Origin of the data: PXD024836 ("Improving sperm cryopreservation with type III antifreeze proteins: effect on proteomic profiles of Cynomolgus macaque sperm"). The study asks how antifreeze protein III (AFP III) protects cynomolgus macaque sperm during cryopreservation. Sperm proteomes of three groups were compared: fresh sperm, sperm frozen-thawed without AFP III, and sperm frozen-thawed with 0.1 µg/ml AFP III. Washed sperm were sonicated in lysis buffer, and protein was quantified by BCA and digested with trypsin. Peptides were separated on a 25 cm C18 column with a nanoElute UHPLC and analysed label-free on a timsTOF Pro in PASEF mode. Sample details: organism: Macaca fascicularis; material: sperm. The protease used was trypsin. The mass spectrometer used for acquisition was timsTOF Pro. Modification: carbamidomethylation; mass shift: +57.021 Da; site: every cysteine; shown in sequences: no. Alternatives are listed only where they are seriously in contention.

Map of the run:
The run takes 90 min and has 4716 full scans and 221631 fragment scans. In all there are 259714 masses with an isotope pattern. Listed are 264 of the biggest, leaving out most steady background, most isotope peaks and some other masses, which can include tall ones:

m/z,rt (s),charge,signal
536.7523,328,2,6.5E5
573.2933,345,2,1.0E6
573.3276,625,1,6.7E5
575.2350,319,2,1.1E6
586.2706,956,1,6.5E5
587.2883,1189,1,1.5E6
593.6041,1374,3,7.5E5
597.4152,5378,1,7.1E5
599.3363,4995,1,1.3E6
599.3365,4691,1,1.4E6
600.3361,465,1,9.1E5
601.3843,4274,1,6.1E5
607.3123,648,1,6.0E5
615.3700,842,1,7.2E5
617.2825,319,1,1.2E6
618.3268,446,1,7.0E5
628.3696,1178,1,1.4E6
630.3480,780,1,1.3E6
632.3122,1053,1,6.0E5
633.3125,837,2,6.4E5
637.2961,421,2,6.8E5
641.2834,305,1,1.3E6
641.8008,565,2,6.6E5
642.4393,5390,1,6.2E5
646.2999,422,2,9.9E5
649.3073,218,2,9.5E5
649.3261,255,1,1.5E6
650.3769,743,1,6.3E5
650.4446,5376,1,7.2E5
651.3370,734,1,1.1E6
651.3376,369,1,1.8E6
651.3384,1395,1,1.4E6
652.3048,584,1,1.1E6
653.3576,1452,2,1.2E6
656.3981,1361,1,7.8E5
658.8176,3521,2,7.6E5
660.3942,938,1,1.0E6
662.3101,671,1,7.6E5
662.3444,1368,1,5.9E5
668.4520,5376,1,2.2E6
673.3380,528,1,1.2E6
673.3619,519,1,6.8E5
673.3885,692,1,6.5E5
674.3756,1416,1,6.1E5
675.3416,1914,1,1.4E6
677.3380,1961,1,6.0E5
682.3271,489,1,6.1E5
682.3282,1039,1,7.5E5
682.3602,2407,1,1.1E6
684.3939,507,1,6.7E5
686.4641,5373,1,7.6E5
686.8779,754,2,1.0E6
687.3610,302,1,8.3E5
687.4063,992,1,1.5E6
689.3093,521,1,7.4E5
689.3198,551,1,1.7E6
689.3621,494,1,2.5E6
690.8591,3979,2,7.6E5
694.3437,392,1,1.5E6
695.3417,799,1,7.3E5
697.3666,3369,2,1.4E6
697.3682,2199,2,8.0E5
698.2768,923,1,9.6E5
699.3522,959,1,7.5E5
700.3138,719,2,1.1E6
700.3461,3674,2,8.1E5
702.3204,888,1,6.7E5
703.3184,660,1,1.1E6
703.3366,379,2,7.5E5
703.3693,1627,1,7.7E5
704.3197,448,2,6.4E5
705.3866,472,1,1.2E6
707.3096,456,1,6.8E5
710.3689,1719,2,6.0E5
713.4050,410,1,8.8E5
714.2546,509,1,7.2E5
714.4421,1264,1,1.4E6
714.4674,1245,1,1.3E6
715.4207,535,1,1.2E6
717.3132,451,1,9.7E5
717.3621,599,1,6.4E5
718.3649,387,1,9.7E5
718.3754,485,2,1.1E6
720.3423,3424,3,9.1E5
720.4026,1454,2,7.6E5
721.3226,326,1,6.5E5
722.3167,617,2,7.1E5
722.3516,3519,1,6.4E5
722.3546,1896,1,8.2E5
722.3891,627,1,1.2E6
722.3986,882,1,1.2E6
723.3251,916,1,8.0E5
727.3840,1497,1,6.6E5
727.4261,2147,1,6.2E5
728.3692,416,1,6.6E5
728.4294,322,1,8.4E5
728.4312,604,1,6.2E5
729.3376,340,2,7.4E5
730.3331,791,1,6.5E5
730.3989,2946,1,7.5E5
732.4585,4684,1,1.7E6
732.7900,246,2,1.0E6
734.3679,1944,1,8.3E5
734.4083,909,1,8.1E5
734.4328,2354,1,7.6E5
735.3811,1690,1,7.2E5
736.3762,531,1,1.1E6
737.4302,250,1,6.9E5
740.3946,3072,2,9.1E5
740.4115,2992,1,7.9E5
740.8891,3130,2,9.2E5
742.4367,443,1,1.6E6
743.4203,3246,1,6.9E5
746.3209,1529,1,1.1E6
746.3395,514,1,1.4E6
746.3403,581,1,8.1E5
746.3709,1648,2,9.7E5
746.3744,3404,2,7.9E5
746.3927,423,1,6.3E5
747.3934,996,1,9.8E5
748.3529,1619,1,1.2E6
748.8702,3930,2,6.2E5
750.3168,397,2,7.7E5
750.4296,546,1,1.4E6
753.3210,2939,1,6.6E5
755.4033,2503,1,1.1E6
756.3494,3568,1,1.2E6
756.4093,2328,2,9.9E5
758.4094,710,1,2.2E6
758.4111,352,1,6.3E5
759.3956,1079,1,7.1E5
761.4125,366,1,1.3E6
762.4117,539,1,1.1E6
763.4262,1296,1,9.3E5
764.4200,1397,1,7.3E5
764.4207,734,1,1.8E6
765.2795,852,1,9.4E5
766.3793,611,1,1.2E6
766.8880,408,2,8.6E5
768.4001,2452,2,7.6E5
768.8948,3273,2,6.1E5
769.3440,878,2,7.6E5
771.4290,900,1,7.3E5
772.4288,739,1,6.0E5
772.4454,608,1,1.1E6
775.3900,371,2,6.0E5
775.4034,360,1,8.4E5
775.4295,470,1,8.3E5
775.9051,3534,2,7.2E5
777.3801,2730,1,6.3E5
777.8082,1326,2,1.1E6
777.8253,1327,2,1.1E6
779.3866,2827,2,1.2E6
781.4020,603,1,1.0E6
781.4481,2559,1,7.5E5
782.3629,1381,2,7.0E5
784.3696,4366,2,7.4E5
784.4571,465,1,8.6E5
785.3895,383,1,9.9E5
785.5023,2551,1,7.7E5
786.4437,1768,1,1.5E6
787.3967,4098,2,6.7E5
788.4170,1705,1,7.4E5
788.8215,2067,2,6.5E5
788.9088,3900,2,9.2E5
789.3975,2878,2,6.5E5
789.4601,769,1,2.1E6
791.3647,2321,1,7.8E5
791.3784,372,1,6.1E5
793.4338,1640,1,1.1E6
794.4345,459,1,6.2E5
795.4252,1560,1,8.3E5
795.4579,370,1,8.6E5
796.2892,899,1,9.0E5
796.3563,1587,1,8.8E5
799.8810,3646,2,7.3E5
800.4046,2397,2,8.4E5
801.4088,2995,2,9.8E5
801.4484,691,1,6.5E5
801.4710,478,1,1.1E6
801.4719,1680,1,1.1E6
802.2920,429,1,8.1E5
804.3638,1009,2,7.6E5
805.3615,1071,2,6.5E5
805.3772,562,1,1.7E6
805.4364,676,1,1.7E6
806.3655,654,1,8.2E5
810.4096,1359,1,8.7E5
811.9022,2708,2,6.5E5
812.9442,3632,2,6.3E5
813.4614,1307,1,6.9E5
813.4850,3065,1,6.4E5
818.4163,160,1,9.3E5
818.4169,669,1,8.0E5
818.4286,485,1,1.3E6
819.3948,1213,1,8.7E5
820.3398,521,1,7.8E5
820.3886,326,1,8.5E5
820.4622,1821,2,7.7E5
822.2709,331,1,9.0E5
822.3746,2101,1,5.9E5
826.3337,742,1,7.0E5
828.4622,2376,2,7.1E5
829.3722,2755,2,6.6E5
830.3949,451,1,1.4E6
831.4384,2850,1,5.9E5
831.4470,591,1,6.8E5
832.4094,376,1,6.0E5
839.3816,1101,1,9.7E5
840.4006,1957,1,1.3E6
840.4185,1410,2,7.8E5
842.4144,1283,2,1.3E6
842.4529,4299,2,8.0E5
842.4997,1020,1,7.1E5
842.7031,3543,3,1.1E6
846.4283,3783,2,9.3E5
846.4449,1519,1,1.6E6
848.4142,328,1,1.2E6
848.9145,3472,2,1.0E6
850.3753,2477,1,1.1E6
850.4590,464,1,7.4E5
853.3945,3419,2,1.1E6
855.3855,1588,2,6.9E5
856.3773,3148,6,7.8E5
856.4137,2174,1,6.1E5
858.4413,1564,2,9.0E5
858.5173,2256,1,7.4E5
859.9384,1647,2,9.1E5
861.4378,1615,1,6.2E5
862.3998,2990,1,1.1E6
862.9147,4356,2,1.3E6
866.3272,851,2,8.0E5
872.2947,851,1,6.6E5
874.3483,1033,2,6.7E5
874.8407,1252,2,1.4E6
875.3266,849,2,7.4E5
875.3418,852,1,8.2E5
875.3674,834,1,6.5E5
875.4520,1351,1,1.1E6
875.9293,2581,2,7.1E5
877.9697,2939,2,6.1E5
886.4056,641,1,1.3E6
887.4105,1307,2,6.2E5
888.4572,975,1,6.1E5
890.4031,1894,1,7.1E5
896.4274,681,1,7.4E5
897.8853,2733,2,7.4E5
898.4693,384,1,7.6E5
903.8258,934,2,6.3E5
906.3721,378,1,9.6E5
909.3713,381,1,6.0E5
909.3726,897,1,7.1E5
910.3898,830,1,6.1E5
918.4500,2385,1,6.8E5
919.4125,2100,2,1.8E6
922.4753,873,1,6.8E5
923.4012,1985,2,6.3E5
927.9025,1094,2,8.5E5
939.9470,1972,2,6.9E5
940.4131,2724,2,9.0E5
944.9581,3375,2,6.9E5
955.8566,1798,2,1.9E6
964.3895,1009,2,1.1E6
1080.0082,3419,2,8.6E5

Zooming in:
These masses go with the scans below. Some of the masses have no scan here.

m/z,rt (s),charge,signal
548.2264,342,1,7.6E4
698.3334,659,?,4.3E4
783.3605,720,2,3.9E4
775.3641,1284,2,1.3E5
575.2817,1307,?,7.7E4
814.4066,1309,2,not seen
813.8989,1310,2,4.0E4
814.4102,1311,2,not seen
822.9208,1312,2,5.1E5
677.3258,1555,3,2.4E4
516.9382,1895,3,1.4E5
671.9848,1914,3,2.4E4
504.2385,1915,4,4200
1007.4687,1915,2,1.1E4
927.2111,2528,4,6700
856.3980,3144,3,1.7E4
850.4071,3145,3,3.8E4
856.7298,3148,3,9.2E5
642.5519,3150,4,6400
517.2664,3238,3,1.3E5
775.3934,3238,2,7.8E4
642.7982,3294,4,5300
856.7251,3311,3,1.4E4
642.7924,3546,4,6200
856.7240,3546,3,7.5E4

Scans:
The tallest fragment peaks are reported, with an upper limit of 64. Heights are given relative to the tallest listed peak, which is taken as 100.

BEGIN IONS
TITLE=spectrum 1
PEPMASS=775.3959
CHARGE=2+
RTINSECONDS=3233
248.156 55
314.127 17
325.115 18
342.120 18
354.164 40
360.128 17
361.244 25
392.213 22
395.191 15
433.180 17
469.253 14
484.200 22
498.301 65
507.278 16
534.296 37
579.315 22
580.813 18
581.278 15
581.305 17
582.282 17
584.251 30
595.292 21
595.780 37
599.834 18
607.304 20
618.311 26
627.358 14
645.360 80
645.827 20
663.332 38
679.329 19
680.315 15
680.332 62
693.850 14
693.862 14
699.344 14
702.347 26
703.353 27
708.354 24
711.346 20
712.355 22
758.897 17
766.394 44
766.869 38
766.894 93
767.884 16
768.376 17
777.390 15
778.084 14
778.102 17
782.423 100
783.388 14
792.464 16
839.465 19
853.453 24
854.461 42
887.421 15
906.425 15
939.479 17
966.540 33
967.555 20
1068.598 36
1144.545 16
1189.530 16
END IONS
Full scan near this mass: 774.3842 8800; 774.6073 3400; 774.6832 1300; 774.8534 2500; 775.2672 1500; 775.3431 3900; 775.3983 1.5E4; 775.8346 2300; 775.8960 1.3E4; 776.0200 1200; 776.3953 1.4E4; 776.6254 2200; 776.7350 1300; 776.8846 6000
Proposed sequence: (-17.03)-QIEETLAHFHLTK 99%
Annotation: y2 248.16, y3 361.24, y4 498.30, y5 645.36, y6 782.42, y7 853.45, y8 966.54, y9(2+) 534.30, y11(2+) 663.33, b3 354.16, b5 584.25, b7 768.38, b10 1189.53, b10(2+) 595.29, b12(2+) 702.35, y5-H2O 627.36, b6-H2O 679.33, b6-NH3 680.32, b8-H2O 887.42, b12-NH3(2+) 693.85, parent-H2O(2+) 766.39, parent-NH3(2+) 766.89, internal LAHF 469.25

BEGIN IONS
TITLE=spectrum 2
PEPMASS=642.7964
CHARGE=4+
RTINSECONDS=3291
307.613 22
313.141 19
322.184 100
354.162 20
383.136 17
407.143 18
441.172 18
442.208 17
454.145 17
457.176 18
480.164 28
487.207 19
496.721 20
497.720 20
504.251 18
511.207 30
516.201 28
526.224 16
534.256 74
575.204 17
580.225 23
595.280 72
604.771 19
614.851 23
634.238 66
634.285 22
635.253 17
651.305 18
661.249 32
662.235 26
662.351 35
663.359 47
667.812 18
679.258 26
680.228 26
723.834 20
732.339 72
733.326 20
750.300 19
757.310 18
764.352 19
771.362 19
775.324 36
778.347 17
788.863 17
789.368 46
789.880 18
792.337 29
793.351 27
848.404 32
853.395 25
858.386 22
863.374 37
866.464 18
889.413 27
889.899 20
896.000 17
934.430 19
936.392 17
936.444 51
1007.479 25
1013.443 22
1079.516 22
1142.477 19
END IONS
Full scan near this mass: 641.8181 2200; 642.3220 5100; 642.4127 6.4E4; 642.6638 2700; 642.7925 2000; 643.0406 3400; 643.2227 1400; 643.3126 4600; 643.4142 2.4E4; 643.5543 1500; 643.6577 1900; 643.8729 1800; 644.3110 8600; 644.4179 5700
Proposed sequence: YSNDGAALAELEEQAASADKPN(+0.98)FR 90%
Annotation: y2 322.18, y4 534.26, y5 662.35, y7 848.40, y12(2+) 667.81, y13(2+) 732.34, y14(2+) 788.86, y15(2+) 853.40, b4 480.16, b7 679.26, b8 792.34, b9 863.37, y17-H2O(2+) 936.44, y19-H2O(2+) 1007.48, b7-H2O 661.25, b7-NH3 662.24, b8-NH3 775.32

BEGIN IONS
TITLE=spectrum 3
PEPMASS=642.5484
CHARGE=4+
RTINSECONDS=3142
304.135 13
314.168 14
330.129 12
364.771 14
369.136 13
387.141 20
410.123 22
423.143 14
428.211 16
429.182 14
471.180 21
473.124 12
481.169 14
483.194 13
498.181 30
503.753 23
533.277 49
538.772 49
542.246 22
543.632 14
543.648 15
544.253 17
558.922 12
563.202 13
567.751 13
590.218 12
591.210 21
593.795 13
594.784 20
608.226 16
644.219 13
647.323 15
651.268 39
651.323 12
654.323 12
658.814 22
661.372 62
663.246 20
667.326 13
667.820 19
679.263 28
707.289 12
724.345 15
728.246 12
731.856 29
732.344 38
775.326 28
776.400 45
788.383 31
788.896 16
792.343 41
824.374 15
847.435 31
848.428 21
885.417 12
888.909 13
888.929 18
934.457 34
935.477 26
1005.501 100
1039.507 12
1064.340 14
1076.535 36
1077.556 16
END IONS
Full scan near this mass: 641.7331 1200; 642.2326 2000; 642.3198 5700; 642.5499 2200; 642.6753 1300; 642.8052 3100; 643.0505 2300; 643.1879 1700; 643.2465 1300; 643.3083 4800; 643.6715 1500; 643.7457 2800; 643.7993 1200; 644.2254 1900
Against scan 2, this peptide measures about 0.99 Da lighter. Recurring here: that scan's b7 and b8. Shifted by that mass, divided by the ion's charge: that scan's y4 to 533.28, y5 to 661.37, y12(2+) to 667.33, y14(2+) to 788.38.
Proposed sequence: YSNDGAALAELEEQAASADKPNFR 99%
Annotation: y4 533.28, y5 661.37, y6 776.40, y7 847.44, y8 934.46, y9 1005.50, y10 1076.54, y10(2+) 538.77, y12(2+) 667.33, y14(2+) 788.38, b6 608.23, b7 679.26, b8 792.34, y11-H2O(2+) 593.80, y12-NH3(2+) 658.81, b6-H2O 590.22, b8-NH3 775.33, a7 651.27, internal LAE 314.17

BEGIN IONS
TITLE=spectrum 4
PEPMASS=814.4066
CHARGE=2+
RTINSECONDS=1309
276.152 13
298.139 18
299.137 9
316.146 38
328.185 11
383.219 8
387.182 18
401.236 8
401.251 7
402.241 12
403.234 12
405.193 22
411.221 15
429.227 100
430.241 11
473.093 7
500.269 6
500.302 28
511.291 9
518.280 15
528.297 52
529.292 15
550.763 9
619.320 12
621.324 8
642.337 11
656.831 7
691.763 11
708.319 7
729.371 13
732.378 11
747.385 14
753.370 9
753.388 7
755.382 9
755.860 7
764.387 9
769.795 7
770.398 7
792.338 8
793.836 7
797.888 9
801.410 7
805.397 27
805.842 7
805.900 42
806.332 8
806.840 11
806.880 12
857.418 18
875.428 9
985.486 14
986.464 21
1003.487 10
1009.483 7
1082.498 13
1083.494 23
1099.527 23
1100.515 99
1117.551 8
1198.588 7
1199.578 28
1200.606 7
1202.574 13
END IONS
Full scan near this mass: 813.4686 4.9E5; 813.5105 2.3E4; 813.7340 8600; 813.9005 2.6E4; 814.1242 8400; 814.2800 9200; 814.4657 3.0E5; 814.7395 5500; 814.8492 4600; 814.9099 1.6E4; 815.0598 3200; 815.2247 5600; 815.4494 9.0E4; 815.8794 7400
Proposed sequence: VTDLVN(-17.03)QQQTLEEK 50%; alternatively VTDLVNQ(-17.03)QQTLEEK 15%; alternatively VTDLVNQQ(-17.03)QTLEEK 5%
Same sequence; the site is what is uncertain.
Annotation for the leading candidate: y2 276.15, y3 405.19, y4 518.28, y5 619.32, y6 747.39, y7 875.43, y8 1003.49, y9 1100.52, y9(2+) 550.76, y10 1199.58, y11(2+) 656.83, b3 316.15, b4 429.23, b5 528.30, b7 753.37, b9 1009.48, y3-H2O 387.18, y4-H2O 500.27, y6-H2O 729.37, y7-H2O 857.42, y8-H2O 985.49, y8-NH3 986.46, y9-H2O 1082.50, y9-NH3 1083.49, y13-H2O(2+) 755.86, b3-H2O 298.14, b4-H2O 411.22, a4 401.24, a5 500.30, parent-H2O(2+) 805.40, parent-NH3(2+) 805.90, internal DLV 328.19

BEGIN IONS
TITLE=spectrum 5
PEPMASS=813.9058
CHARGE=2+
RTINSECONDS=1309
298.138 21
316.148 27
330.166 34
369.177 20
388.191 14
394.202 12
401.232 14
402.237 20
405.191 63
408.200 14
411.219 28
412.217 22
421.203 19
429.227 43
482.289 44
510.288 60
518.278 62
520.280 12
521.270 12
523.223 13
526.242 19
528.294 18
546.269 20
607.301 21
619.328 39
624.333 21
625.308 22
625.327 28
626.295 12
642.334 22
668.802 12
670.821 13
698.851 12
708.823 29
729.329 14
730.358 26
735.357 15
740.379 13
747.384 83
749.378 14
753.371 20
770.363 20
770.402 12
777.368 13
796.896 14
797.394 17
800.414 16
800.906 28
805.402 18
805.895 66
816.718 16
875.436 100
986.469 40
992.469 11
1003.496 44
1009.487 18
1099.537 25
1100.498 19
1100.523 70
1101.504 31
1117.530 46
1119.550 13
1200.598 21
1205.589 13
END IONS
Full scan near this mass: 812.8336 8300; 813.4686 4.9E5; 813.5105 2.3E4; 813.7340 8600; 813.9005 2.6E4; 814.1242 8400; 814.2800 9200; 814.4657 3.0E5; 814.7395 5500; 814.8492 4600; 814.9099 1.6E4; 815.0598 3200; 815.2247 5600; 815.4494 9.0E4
Proposed sequence: VT(-18.01)DLVNQQQTLEEK 35%; alternatively VTD(-18.01)LVNQQQTLEEK 25%
Same sequence; the site is what is uncertain.
Annotation for the leading candidate: y3 405.19, y4 518.28, y5 619.33, y6 747.38, y7 875.44, y8 1003.50, y9 1117.53, b3 298.14, b4 411.22, b5 510.29, b6 624.33, y6-NH3 730.36, y7-H2O(2+) 429.23, y8-NH3 986.47, y9-H2O 1099.54, y9-NH3 1100.52, b6-NH3 607.30, b7-NH3 735.36, b11-NH3 1205.59, parent-NH3(2+) 805.40

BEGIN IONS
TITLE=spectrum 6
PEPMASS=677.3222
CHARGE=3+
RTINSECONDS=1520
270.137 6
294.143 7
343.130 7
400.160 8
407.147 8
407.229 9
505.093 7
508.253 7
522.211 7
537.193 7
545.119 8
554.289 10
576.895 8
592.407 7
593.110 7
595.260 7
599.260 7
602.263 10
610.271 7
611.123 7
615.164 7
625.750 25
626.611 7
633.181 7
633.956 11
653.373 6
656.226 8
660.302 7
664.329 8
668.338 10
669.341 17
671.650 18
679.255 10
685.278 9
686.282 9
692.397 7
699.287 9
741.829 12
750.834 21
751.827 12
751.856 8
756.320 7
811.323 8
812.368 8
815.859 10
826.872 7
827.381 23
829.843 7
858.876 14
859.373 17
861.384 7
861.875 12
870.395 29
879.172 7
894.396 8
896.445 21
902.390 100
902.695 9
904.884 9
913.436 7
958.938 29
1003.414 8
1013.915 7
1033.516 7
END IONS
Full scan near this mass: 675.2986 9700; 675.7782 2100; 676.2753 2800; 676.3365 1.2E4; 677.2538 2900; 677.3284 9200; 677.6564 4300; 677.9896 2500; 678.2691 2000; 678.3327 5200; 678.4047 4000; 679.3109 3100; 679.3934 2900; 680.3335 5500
Proposed sequence: LLSSEGGSHEHDINFLM(+15.99)K 99%
Annotation: y2 294.14, y3 407.23, y4 554.29, y5 668.34, y7 896.45, y8 1033.52, y13(2+) 750.83, y15(2+) 858.88, y16(2+) 902.39, y17(2+) 958.94, b15(2+) 812.37, y8-H2O(2+) 508.25, y13-H2O(2+) 741.83, y16-CH4SO(2+) 870.40, parent-NH3(3+) 671.65, y15(2+) M+1 859.37

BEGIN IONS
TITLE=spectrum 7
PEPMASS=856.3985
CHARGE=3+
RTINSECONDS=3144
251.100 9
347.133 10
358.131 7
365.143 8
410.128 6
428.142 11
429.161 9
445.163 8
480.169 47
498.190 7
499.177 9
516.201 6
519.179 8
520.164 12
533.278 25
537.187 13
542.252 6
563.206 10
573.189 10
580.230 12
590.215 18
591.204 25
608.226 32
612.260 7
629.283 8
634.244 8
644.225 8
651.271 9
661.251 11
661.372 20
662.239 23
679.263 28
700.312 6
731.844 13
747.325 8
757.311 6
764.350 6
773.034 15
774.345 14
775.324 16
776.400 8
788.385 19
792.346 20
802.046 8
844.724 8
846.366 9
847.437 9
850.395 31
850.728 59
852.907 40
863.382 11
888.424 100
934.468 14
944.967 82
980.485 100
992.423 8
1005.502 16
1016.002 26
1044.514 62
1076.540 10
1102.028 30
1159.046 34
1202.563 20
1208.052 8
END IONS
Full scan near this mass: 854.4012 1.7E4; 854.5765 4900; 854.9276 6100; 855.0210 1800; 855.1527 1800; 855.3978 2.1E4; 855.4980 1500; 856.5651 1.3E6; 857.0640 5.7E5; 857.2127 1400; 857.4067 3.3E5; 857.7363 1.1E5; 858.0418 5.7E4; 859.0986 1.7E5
The same neutral mass as scan 3, at another charge and at about the same time. Shared peaks include scan 3's y4, y5, y6, y7, y8, y9, y10 and y14(2+).
Proposed sequence: YSNDGAALAELEEQAASADKPNFR 99%
Annotation: y4 533.28, y5 661.37, y6 776.40, y7 847.44, y8 934.47, y9 1005.50, y10 1076.54, y13(2+) 731.84, y14(2+) 788.39, y15(2+) 852.91, y16(2+) 888.42, y17(2+) 944.97, y18(2+) 980.49, y19(2+) 1016.00, y20(2+) 1044.51, y21(2+) 1102.03, y22(2+) 1159.05, y22(3+) 773.03, y23(2+) 1202.56, y23(3+) 802.05, b2 251.10, b3 365.14, b4 480.17, b5 537.19, b6 608.23, b7 679.26, b8 792.35, b9 863.38, b10 992.42, b3-H2O 347.13, b5-H2O 519.18, b5-NH3 520.16, b6-H2O 590.22, b6-NH3 591.20, b7-H2O 661.25, b7-NH3 662.24, b8-NH3 775.32, a6 580.23, a7 651.27, a8 764.35, parent-H2O(3+) 850.40, parent-NH3(3+) 850.73, internal NDGA 358.13

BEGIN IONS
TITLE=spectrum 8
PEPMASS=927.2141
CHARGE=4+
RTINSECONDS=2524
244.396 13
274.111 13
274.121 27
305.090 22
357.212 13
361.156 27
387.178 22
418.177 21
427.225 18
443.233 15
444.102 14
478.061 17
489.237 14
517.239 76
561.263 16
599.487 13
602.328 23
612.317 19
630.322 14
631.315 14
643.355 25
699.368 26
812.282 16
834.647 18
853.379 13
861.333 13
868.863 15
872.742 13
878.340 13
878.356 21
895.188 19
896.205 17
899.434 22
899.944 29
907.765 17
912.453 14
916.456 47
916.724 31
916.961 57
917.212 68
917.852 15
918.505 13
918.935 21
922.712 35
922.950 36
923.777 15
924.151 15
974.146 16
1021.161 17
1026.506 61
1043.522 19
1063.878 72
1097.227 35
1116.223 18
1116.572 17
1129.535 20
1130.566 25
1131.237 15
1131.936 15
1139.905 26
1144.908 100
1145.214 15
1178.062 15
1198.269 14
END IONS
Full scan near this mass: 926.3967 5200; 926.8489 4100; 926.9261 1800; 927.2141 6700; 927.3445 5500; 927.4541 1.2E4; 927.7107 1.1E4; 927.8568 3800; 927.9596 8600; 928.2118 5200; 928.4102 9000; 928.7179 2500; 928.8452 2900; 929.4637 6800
Proposed sequence: unidentified

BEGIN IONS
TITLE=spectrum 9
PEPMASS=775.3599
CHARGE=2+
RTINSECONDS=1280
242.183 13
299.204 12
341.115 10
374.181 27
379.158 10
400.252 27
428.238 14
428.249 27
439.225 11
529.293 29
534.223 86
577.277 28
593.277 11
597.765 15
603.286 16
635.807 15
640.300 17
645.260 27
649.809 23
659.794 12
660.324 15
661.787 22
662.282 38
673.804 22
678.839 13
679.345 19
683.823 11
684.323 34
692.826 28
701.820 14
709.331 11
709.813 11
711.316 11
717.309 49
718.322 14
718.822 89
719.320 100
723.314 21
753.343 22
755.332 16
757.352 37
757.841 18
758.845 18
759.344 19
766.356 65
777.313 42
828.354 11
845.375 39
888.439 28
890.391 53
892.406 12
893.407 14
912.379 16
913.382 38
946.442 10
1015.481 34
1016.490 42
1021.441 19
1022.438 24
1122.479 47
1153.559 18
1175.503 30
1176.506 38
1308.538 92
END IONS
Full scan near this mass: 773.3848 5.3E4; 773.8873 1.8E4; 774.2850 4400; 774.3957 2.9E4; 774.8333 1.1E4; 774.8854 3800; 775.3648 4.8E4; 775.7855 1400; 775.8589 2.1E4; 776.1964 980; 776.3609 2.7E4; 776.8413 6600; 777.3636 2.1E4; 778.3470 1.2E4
Proposed sequence: LKGETMDLQHGSSF 98%
Annotation: y5 534.22, y6 662.28, y8 890.39, y9 1021.44, y10 1122.48, y12 1308.54, y13(2+) 718.82, b2 242.18, b3 299.20, b4 428.25, b5 529.29, b6 660.32, b8 888.44, b9 1016.49, b10 1153.56, b10(2+) 577.28, b13(2+) 692.83, y4-H2O 379.16, y6-NH3 645.26, y13-H2O(2+) 709.81, b7-H2O 757.35, b12-H2O(2+) 640.30, b13-H2O(2+) 683.82, b13-NH3(2+) 684.32, a4 400.25, parent-H2O(2+) 766.36, y13(2+) M+1 719.32, y9 M+1 1022.44

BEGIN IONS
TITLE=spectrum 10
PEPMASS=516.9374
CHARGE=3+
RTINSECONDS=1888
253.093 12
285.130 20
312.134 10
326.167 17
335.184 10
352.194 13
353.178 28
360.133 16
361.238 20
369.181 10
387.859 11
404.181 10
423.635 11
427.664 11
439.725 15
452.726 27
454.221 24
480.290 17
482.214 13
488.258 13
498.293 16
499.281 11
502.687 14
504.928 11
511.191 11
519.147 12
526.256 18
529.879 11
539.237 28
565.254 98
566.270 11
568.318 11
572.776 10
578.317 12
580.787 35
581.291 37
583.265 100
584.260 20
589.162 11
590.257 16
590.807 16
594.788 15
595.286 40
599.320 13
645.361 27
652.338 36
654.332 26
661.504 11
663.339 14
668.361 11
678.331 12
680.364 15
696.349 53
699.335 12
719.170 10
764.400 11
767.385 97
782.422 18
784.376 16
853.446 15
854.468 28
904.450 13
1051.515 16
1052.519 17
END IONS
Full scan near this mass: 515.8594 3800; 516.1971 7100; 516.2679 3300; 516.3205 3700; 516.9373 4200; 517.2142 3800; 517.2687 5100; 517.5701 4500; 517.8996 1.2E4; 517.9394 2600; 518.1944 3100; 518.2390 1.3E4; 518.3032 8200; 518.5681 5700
Proposed sequence: QIEET(-18.01)LAHFHLTK 40%; alternatively QIE(-18.01)ETLAHFHLTK 25%; alternatively QIEE(-18.01)TLAHFHLTK 20%
Same sequence; the site is what is uncertain.
Annotation for the leading candidate: y3 361.24, y4 498.29, y5 645.36, y6 782.42, y7 853.45, y11(2+) 654.33, b5 583.27, b6 696.35, b7 767.39, b8 904.45, b8(2+) 452.73, b9 1051.52, b9(2+) 526.26, b10(2+) 594.79, y4-H2O 480.29, y6-H2O 764.40, y10-NH3(2+) 581.29, b3-H2O 353.18, b4-H2O 482.21, b5-H2O 565.25, b6-H2O 678.33, internal HF 285.13, internal ET(-18.01)L 326.17, internal HLT 352.19, b9 M+1 1052.52

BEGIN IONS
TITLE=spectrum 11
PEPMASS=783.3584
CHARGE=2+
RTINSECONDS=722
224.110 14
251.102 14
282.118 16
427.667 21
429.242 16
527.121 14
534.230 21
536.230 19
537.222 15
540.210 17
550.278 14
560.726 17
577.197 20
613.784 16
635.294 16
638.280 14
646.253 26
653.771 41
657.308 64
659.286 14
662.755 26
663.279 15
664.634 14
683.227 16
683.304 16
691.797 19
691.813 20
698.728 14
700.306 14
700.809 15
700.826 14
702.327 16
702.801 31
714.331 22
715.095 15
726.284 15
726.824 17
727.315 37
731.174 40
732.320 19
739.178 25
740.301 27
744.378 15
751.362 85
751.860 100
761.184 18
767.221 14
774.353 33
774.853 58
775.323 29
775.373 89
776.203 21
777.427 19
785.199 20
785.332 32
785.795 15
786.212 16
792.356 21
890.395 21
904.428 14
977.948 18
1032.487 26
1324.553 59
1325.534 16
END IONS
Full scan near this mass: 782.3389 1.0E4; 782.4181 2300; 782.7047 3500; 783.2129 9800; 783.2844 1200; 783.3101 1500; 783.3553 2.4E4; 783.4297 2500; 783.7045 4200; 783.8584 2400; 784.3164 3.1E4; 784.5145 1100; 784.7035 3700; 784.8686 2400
Relative to scan 9, the neutral mass is about 16.00 Da heavier. Recurring here: scan 9's y5 and y8. Moved by the same mass, divided by the ion's charge: that scan's b8 to 904.43, b9 to 1032.49, b13(2+) to 700.83, y12 to 1324.55, y13(2+) to 726.82.
Proposed sequence: LKGETM(+15.99)DLQHGSSF 99%
Annotation: y5 534.23, y7 775.37, y8 890.40, y12 1324.55, y13(2+) 726.82, b8 904.43, b9 1032.49, b11(2+) 613.78, b12(2+) 657.31, b13(2+) 700.83, y12-H2O(2+) 653.77, b13-H2O(2+) 691.81, parent-CH4SO(2+) 751.36, parent-H2O(2+) 774.35, parent-NH3(2+) 774.85, internal HGS 282.12, parent-CH4SO(2+) M+1 751.86

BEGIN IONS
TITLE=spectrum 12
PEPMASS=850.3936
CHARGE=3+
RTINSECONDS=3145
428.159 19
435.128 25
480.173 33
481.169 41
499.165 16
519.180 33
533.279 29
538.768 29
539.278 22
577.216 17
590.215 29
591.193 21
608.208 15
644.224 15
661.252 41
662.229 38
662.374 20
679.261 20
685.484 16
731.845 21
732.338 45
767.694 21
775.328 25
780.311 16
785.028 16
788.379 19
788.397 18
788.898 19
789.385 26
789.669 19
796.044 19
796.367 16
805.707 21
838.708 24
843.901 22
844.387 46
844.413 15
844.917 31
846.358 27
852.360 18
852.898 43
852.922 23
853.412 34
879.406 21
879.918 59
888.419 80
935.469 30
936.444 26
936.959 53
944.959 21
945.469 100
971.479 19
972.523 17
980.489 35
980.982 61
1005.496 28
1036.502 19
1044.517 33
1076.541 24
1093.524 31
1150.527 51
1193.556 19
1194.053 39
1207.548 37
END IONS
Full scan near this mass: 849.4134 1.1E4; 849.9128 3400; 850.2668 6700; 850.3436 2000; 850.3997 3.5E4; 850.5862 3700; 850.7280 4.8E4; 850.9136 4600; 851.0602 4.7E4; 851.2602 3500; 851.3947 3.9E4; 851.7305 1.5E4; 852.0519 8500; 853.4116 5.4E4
Proposed sequence: YS(-18.01)NDGAALAELEEQAASADKPNFR 45%; alternatively YSND(-18.01)GAALAELEEQAASADKPNFR 40%
Same sequence; the site is what is uncertain.
Annotation for the leading candidate: y4 533.28, y9 1005.50, y10 1076.54, y10(2+) 538.77, y13(2+) 731.85, y14(2+) 788.40, y15(2+) 852.92, y16(2+) 888.42, y17(2+) 944.96, y18(2+) 980.49, y20(2+) 1044.52, y23(2+) 1193.56, y23(3+) 796.04, b5 519.18, b6 590.22, b7 661.25, y15-H2O(2+) 843.90, y16-H2O(2+) 879.41, y16-NH3(2+) 879.92, y17-NH3(2+) 936.44, y18-H2O(2+) 971.48, y21-NH3(2+) 1093.52, y22-NH3(2+) 1150.53, b7-NH3 644.22, parent-H2O(3+) 844.39, y14(2+) M+1 788.90, y18(2+) M+1 980.98, y23(2+) M+1 1194.05

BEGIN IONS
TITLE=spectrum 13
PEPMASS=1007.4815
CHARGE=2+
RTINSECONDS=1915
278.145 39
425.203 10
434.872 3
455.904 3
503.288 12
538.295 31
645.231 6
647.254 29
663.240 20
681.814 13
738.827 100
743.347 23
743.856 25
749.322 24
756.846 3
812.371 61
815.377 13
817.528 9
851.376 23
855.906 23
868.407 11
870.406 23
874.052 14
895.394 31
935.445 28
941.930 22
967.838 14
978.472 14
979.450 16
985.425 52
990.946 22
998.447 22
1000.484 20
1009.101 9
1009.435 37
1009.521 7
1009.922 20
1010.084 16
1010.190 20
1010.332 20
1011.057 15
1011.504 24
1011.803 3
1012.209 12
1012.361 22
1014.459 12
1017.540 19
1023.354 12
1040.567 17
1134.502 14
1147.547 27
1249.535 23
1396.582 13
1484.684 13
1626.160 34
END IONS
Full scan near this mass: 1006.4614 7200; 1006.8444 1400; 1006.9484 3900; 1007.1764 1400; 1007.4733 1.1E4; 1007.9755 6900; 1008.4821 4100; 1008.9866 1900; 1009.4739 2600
Proposed sequence: LLSSEGGSHEHDINFLMK 70%
Annotation: y4 538.30, y13 1484.68, b9 868.41, b11 1134.50, b12 1249.54, b13(2+) 681.81, b14(2+) 738.83, b15(2+) 812.37, y8-NH3 1000.48, y17-H2O(2+) 941.93, b10-H2O 979.45

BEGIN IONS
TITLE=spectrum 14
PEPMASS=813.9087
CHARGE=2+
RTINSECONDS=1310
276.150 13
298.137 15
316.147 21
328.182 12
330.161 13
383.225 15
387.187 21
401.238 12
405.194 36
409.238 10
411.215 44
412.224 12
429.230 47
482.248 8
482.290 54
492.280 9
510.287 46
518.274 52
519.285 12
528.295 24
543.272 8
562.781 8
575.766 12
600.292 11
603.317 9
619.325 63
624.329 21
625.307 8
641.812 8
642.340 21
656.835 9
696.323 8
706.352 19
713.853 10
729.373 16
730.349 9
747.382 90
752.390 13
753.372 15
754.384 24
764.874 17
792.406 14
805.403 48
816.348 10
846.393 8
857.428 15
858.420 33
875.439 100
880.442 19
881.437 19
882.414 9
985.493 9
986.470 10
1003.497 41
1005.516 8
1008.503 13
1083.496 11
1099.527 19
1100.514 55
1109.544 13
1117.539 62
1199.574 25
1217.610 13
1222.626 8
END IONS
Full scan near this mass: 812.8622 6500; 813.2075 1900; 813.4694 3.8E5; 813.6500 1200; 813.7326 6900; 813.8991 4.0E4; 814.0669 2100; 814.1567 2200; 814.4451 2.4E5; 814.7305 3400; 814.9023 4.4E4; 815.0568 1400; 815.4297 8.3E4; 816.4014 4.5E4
Proposed sequence: no reliable match

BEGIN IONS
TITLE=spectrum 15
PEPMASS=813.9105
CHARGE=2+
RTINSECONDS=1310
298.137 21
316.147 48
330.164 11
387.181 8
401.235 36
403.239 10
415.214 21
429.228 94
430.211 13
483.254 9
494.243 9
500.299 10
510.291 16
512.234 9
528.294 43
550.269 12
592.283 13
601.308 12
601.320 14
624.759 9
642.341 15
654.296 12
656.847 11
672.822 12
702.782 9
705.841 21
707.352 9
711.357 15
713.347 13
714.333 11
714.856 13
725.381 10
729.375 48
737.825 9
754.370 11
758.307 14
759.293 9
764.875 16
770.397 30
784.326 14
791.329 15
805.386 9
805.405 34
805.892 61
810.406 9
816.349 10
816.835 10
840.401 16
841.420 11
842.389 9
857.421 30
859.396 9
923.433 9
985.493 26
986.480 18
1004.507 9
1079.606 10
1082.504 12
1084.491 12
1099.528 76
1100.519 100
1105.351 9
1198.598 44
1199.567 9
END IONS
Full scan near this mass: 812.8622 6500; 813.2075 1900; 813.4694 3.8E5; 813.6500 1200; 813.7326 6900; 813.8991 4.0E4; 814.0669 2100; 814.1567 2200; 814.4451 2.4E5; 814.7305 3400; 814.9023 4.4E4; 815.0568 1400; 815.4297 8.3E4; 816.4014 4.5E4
Proposed sequence: VTDLVNQQQT(-18.01)LEEK 30%; alternatively VTDLVNQQQTLE(-18.01)EK 30%; alternatively VTDLVNQQQTLEE(-18.01)K 30%
Same sequence; the site is what is uncertain.
Annotation for the leading candidate: y5 601.32, y6 729.38, y7 857.42, y8 985.49, y9 1099.53, y9(2+) 550.27, y10 1198.60, b3 316.15, b4 429.23, b5 528.29, b6 642.34, b7 770.40, y3-H2O 387.18, y6-H2O 711.36, y7-NH3 840.40, y9-NH3 1082.50, b3-H2O 298.14, b5-H2O 510.29, a4 401.24, parent-NH3(2+) 805.41, internal TDL 330.16

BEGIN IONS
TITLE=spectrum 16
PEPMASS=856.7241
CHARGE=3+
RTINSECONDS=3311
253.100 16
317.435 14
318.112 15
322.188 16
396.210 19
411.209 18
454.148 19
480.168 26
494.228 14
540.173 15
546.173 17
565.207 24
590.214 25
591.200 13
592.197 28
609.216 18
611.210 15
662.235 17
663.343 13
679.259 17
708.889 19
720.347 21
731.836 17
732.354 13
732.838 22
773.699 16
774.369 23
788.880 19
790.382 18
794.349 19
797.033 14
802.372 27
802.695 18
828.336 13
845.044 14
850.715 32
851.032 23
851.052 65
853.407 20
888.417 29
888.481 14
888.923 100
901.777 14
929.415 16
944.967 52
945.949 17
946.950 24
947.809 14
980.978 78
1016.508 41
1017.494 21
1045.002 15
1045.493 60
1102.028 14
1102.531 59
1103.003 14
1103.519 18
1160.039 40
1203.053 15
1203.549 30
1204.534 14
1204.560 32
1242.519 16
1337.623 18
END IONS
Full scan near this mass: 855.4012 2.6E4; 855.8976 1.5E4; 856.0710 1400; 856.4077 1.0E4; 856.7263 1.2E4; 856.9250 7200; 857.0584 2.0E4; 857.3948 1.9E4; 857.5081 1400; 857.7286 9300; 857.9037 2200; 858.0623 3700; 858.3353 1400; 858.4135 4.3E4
Same neutral mass as scan 2, at another charge and at about the same time. The peaks in common include that scan's b4, b7, y2, y13(2+), y14(2+) and y15(2+).
Proposed sequence: YSNDGAALAELEEQAASADKPN(+0.98)FR 75%; alternatively YSNDGAALAELEEQ(+0.98)AASADKPNFR 10%
Same sequence; the site is what is uncertain.
Annotation for the leading candidate: y2 322.19, y13(2+) 732.35, y14(2+) 788.88, y15(2+) 853.41, y16(2+) 888.92, y18(2+) 980.98, y19(2+) 1016.51, y20(2+) 1045.00, y21(2+) 1102.53, y23(2+) 1203.05, y23(3+) 802.37, b4 480.17, b7 679.26, b6-H2O 590.21, b6-NH3 591.20, b7-NH3 662.24, parent-H2O(3+) 850.72, parent-NH3(3+) 851.05, y23(2+) M+1 1203.55

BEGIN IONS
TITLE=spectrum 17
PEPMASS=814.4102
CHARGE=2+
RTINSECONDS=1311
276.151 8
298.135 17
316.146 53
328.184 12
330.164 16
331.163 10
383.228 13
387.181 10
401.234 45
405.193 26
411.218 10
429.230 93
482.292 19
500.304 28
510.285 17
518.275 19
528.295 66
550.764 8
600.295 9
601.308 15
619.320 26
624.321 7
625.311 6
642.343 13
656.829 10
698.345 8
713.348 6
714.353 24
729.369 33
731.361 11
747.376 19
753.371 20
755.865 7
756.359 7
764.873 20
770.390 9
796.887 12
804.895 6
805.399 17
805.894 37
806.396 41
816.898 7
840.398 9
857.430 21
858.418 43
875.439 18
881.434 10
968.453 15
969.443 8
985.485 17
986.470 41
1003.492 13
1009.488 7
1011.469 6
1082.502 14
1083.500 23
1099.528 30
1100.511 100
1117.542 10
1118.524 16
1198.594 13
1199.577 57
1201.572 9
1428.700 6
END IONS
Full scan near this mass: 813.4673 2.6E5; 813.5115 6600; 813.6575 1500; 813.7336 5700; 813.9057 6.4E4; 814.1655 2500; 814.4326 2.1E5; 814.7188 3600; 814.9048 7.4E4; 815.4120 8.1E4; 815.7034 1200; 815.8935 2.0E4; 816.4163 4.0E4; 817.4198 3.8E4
Proposed sequence: VTDLVNQ(-17.03)QQTLEEK 20%; alternatively VTDLVNQQ(-17.03)QTLEEK 15%
Same sequence; the site is what is uncertain.
Annotation for the leading candidate: y2 276.15, y3 405.19, y4 518.28, y5 619.32, y6 747.38, y7 875.44, y8 986.47, y9 1100.51, y9(2+) 550.76, y10 1199.58, y10(2+) 600.30, y11(2+) 656.83, y12(2+) 714.35, y13(2+) 764.87, b3 316.15, b4 429.23, b5 528.30, b6 642.34, b7 753.37, b8 881.43, b9 1009.49, y3-H2O 387.18, y5-H2O 601.31, y6-H2O 729.37, y7-H2O 857.43, y7-NH3 858.42, y8-H2O 968.45, y8-NH3 969.44, y9-H2O 1082.50, y9-NH3 1083.50, y13-H2O(2+) 755.87, y13-NH3(2+) 756.36, b3-H2O 298.14, b4-H2O 411.22, b5-H2O 510.29, b6-H2O 624.32, b6-NH3 625.31, a4 401.23, a5 500.30, parent-H2O(2+) 805.40, parent-NH3(2+) 805.89, internal DLV 328.18, internal TDL 330.16, parent-NH3(2+) M+1 806.40

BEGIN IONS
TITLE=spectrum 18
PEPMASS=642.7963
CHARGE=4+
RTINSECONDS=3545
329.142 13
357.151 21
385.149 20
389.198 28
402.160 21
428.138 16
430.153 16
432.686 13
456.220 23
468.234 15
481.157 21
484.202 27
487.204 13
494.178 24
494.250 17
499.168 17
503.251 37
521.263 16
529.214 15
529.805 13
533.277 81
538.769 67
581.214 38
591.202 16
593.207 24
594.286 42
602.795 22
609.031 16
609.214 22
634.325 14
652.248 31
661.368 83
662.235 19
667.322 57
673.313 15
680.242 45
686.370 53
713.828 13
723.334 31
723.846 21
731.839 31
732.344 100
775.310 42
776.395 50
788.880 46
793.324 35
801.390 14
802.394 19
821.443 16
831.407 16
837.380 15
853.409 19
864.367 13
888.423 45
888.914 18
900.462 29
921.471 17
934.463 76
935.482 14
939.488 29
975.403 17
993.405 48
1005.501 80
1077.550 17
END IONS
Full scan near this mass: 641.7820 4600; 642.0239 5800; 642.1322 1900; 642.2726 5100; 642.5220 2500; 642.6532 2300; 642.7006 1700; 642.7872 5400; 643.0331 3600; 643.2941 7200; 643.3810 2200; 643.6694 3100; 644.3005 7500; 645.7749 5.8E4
Compared with scan 7, this peptide measures about 0.98 Da heavier. Shared peaks include that scan's y4, y5, y6, y8, y9, y13(2+) and y16(2+). Shifted by that mass: that scan's b4 to 481.16, b6 to 609.21, b7 to 680.24, b8 to 793.32, b9 to 864.37.
Proposed sequence: YSN(+0.98)DGAALAELEEQAASADKPNFR 90%
Annotation: y4 533.28, y5 661.37, y6 776.40, y8 934.46, y9 1005.50, y9(2+) 503.25, y10(2+) 538.77, y11(2+) 602.80, y12(2+) 667.32, y13(2+) 731.84, y16(2+) 888.42, b4 481.16, b6 609.21, b7 680.24, b8 793.32, b9 864.37, b10 993.41, y9-H2O(2+) 494.25, y11-NH3(2+) 594.29, y13-NH3(2+) 723.33, b6-H2O 591.20, b7-H2O 662.24, b8-H2O 775.31, b10-H2O 975.40, a6 581.21, a7 652.25, internal EQA 329.14

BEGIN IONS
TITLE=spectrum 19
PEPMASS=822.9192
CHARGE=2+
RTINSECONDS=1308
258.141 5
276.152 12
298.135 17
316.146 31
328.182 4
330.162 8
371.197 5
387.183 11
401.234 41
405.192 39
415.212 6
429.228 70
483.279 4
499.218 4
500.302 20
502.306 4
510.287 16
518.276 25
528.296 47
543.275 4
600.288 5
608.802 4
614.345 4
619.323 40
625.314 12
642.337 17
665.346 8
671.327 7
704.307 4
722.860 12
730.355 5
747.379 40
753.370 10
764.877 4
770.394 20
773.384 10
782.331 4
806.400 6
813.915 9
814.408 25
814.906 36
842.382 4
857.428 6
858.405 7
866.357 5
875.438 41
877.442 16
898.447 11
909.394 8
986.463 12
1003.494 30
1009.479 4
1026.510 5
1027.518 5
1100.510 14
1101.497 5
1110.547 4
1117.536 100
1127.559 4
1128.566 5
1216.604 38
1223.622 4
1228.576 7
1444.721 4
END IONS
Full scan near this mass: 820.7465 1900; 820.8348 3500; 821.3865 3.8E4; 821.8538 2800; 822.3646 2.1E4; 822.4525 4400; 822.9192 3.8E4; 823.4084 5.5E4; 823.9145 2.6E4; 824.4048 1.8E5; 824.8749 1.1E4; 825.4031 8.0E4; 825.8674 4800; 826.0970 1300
Proposed sequence: VTDLVNQQQTLEEK 99%
Annotation: y2 276.15, y3 405.19, y4 518.28, y5 619.32, y6 747.38, y7 875.44, y8 1003.49, y9 1117.54, y10 1216.60, y10(2+) 608.80, y11(2+) 665.35, y12 1444.72, y12(2+) 722.86, y13(2+) 773.38, b3 316.15, b4 429.23, b5 528.30, b6 642.34, b7 770.39, b8 898.45, b9 1026.51, b10 1127.56, y2-H2O 258.14, y3-H2O 387.18, y6-NH3 730.36, y7-H2O 857.43, y7-NH3 858.41, y8-NH3 986.46, y9-NH3 1100.51, y10-NH3(2+) 600.29, y13-NH3(2+) 764.88, b3-H2O 298.14, b5-H2O 510.29, b6-NH3 625.31, b7-NH3 753.37, b9-NH3 1009.48, b11-NH3 1223.62, a4 401.23, a5 500.30, a6 614.35, parent-H2O(2+) 813.92, parent-NH3(2+) 814.41, internal DLV 328.18, internal TDL 330.16, internal NQQQ 499.22, parent-NH3(2+) M+1 814.91, b9 M+1 1027.52, b10 M+1 1128.57

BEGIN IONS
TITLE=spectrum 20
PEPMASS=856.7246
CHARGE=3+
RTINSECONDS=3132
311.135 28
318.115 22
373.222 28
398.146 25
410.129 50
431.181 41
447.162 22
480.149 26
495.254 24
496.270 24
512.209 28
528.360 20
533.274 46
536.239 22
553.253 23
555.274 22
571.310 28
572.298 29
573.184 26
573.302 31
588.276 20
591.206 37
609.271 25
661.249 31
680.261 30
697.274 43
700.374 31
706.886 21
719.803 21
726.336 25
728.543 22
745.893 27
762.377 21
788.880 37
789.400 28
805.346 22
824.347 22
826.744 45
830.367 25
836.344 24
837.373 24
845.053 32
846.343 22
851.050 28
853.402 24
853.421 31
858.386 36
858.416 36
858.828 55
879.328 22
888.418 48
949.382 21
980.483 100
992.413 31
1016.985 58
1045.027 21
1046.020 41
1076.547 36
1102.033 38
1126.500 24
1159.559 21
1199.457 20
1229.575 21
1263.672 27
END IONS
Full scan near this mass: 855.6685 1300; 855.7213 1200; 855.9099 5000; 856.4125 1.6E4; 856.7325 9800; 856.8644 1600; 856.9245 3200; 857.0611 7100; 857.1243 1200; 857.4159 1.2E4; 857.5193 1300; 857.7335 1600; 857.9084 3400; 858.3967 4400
Relative to scan 7, the neutral mass is about 0.98 Da heavier. The peaks in common include that scan's y4, y10, y16(2+), y18(2+) and y21(2+). Moved by the same mass, divided by the ion's charge: that scan's y22(2+) to 1159.56.
Proposed sequence: YSN(+0.98)DGAALAELEEQAASADKPNFR 55%; alternatively YSNDGAALAELEEQAASADKPNFR isolated at M+1 15%; alternatively YSNDGAALAELEEQ(+0.98)AASADKPNFR 5%
Annotation for the leading candidate: y4 533.27, y10 1076.55, y16(2+) 888.42, y18(2+) 980.48, y21(2+) 1102.03, y22(2+) 1159.56, b7 680.26, b6-H2O 591.21, parent-NH3(3+) 851.05

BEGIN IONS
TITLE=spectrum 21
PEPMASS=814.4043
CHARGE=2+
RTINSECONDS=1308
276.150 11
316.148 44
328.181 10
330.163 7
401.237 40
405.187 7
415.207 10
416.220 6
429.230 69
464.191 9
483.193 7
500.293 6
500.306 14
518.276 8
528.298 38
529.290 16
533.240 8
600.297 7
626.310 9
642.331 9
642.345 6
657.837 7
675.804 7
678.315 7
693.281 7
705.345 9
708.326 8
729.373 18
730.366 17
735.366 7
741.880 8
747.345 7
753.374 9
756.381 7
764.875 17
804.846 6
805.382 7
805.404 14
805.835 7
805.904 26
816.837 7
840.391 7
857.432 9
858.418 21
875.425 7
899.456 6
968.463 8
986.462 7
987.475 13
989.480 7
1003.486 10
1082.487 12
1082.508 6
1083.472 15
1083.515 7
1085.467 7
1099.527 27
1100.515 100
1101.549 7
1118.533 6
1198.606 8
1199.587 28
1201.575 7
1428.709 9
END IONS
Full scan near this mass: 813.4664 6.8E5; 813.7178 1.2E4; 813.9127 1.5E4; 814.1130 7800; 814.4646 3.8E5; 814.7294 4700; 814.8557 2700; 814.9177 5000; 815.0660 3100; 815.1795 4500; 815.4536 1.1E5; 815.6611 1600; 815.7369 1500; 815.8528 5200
Compared with scan 19, the neutral mass is about 17.03 Da lighter. Recurring here: scan 19's b3, b4, b5, b6, y2, y4 and y7. Shifted by that mass, divided by the ion's charge: scan 19's b7 to 753.37, y8 to 986.46, y9 to 1100.52, y10 to 1199.59, y10(2+) to 600.30.
Proposed sequence: VTDLVNQ(-17.03)QQTLEEK 50%; alternatively VTDLVNQQ(-17.03)QTLEEK 10%; alternatively VTDLVN(-17.03)QQQTLEEK 5%
Same sequence; the site is what is uncertain.
Annotation for the leading candidate: y2 276.15, y4 518.28, y7 875.43, y8 986.46, y9 1100.52, y10 1199.59, y10(2+) 600.30, y13(2+) 764.88, b3 316.15, b4 429.23, b5 528.30, b6 642.35, b7 753.37, y6-H2O 729.37, y6-NH3 730.37, y7-H2O 857.43, y7-NH3 858.42, y8-H2O 968.46, y9-H2O 1082.51, y9-NH3 1083.47, y12-H2O(2+) 705.35, b7-H2O 735.37, a4 401.24, a5 500.31, parent-H2O(2+) 805.40, parent-NH3(2+) 805.90, internal TDL 330.16, y9-H2O M+1 1083.52

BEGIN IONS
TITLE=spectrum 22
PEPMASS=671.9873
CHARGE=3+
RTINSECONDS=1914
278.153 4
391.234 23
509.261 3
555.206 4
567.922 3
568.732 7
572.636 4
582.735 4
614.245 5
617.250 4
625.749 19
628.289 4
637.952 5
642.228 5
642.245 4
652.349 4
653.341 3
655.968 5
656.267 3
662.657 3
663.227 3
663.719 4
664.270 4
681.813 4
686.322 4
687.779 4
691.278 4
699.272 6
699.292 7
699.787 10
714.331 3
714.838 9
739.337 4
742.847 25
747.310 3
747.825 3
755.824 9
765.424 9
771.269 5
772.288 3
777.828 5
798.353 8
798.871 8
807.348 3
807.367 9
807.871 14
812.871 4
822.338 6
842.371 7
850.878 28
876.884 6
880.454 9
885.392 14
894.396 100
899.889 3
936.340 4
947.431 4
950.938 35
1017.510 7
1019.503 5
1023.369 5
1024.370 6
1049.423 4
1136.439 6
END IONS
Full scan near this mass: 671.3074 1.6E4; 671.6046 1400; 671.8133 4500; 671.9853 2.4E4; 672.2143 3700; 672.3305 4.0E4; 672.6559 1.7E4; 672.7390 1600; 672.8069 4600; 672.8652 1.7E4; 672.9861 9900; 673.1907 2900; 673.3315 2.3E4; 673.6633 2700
Relative to scan 6, the neutral mass is about 16.00 Da lighter. Shifted by that mass, divided by the ion's charge: that scan's y3 to 391.23, y5 to 652.35, y7 to 880.45, y8 to 1017.51, y13(2+) to 742.85.
Proposed sequence: LLSSEGGSHEHDINFLMK 99%
Annotation: y2 278.15, y3 391.23, y5 652.35, y6 765.42, y7 880.45, y8 1017.51, y8(2+) 509.26, y12(2+) 714.33, y13(2+) 742.85, y14(2+) 807.37, y15(2+) 850.88, y16(2+) 894.40, y17(2+) 950.94, b13(2+) 681.81, y14-H2O(2+) 798.35, y15-NH3(2+) 842.37, y16-H2O(2+) 885.39, y14(2+) M+1 807.87

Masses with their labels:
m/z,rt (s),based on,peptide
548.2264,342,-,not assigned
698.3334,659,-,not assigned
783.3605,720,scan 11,LKGETM(+15.99)DLQHGSSF
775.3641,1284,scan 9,LKGETMDLQHGSSF
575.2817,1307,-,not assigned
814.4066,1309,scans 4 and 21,VTDLVNQ(-17.03)QQTLEEK (uncertain)
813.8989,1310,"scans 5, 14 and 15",VT(-18.01)DLVNQQQTLEEK (only a guess)
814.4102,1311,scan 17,VTDLVNQ(-17.03)QQTLEEK (only a guess)
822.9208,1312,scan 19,VTDLVNQQQTLEEK
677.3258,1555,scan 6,LLSSEGGSHEHDINFLM(+15.99)K
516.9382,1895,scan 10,QIEET(-18.01)LAHFHLTK (site uncertain)
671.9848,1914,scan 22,LLSSEGGSHEHDINFLMK
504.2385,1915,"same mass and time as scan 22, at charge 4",LLSSEGGSHEHDINFLMK
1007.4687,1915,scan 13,LLSSEGGSHEHDINFLMK (uncertain)
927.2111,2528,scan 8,not assigned
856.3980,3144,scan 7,YSNDGAALAELEEQAASADKPNFR
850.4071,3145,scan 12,YS(-18.01)NDGAALAELEEQAASADKPNFR (site uncertain)
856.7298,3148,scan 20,YSN(+0.98)DGAALAELEEQAASADKPNFR (uncertain)
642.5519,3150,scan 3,YSNDGAALAELEEQAASADKPNFR
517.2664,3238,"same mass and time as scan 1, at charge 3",(-17.03)-QIEETLAHFHLTK
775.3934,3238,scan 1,(-17.03)-QIEETLAHFHLTK
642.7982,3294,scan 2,YSNDGAALAELEEQAASADKPN(+0.98)FR
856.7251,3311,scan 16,YSNDGAALAELEEQAASADKPN(+0.98)FR (site uncertain)
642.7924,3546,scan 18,YSN(+0.98)DGAALAELEEQAASADKPNFR
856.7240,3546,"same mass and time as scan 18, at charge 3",YSN(+0.98)DGAALAELEEQAASADKPNFR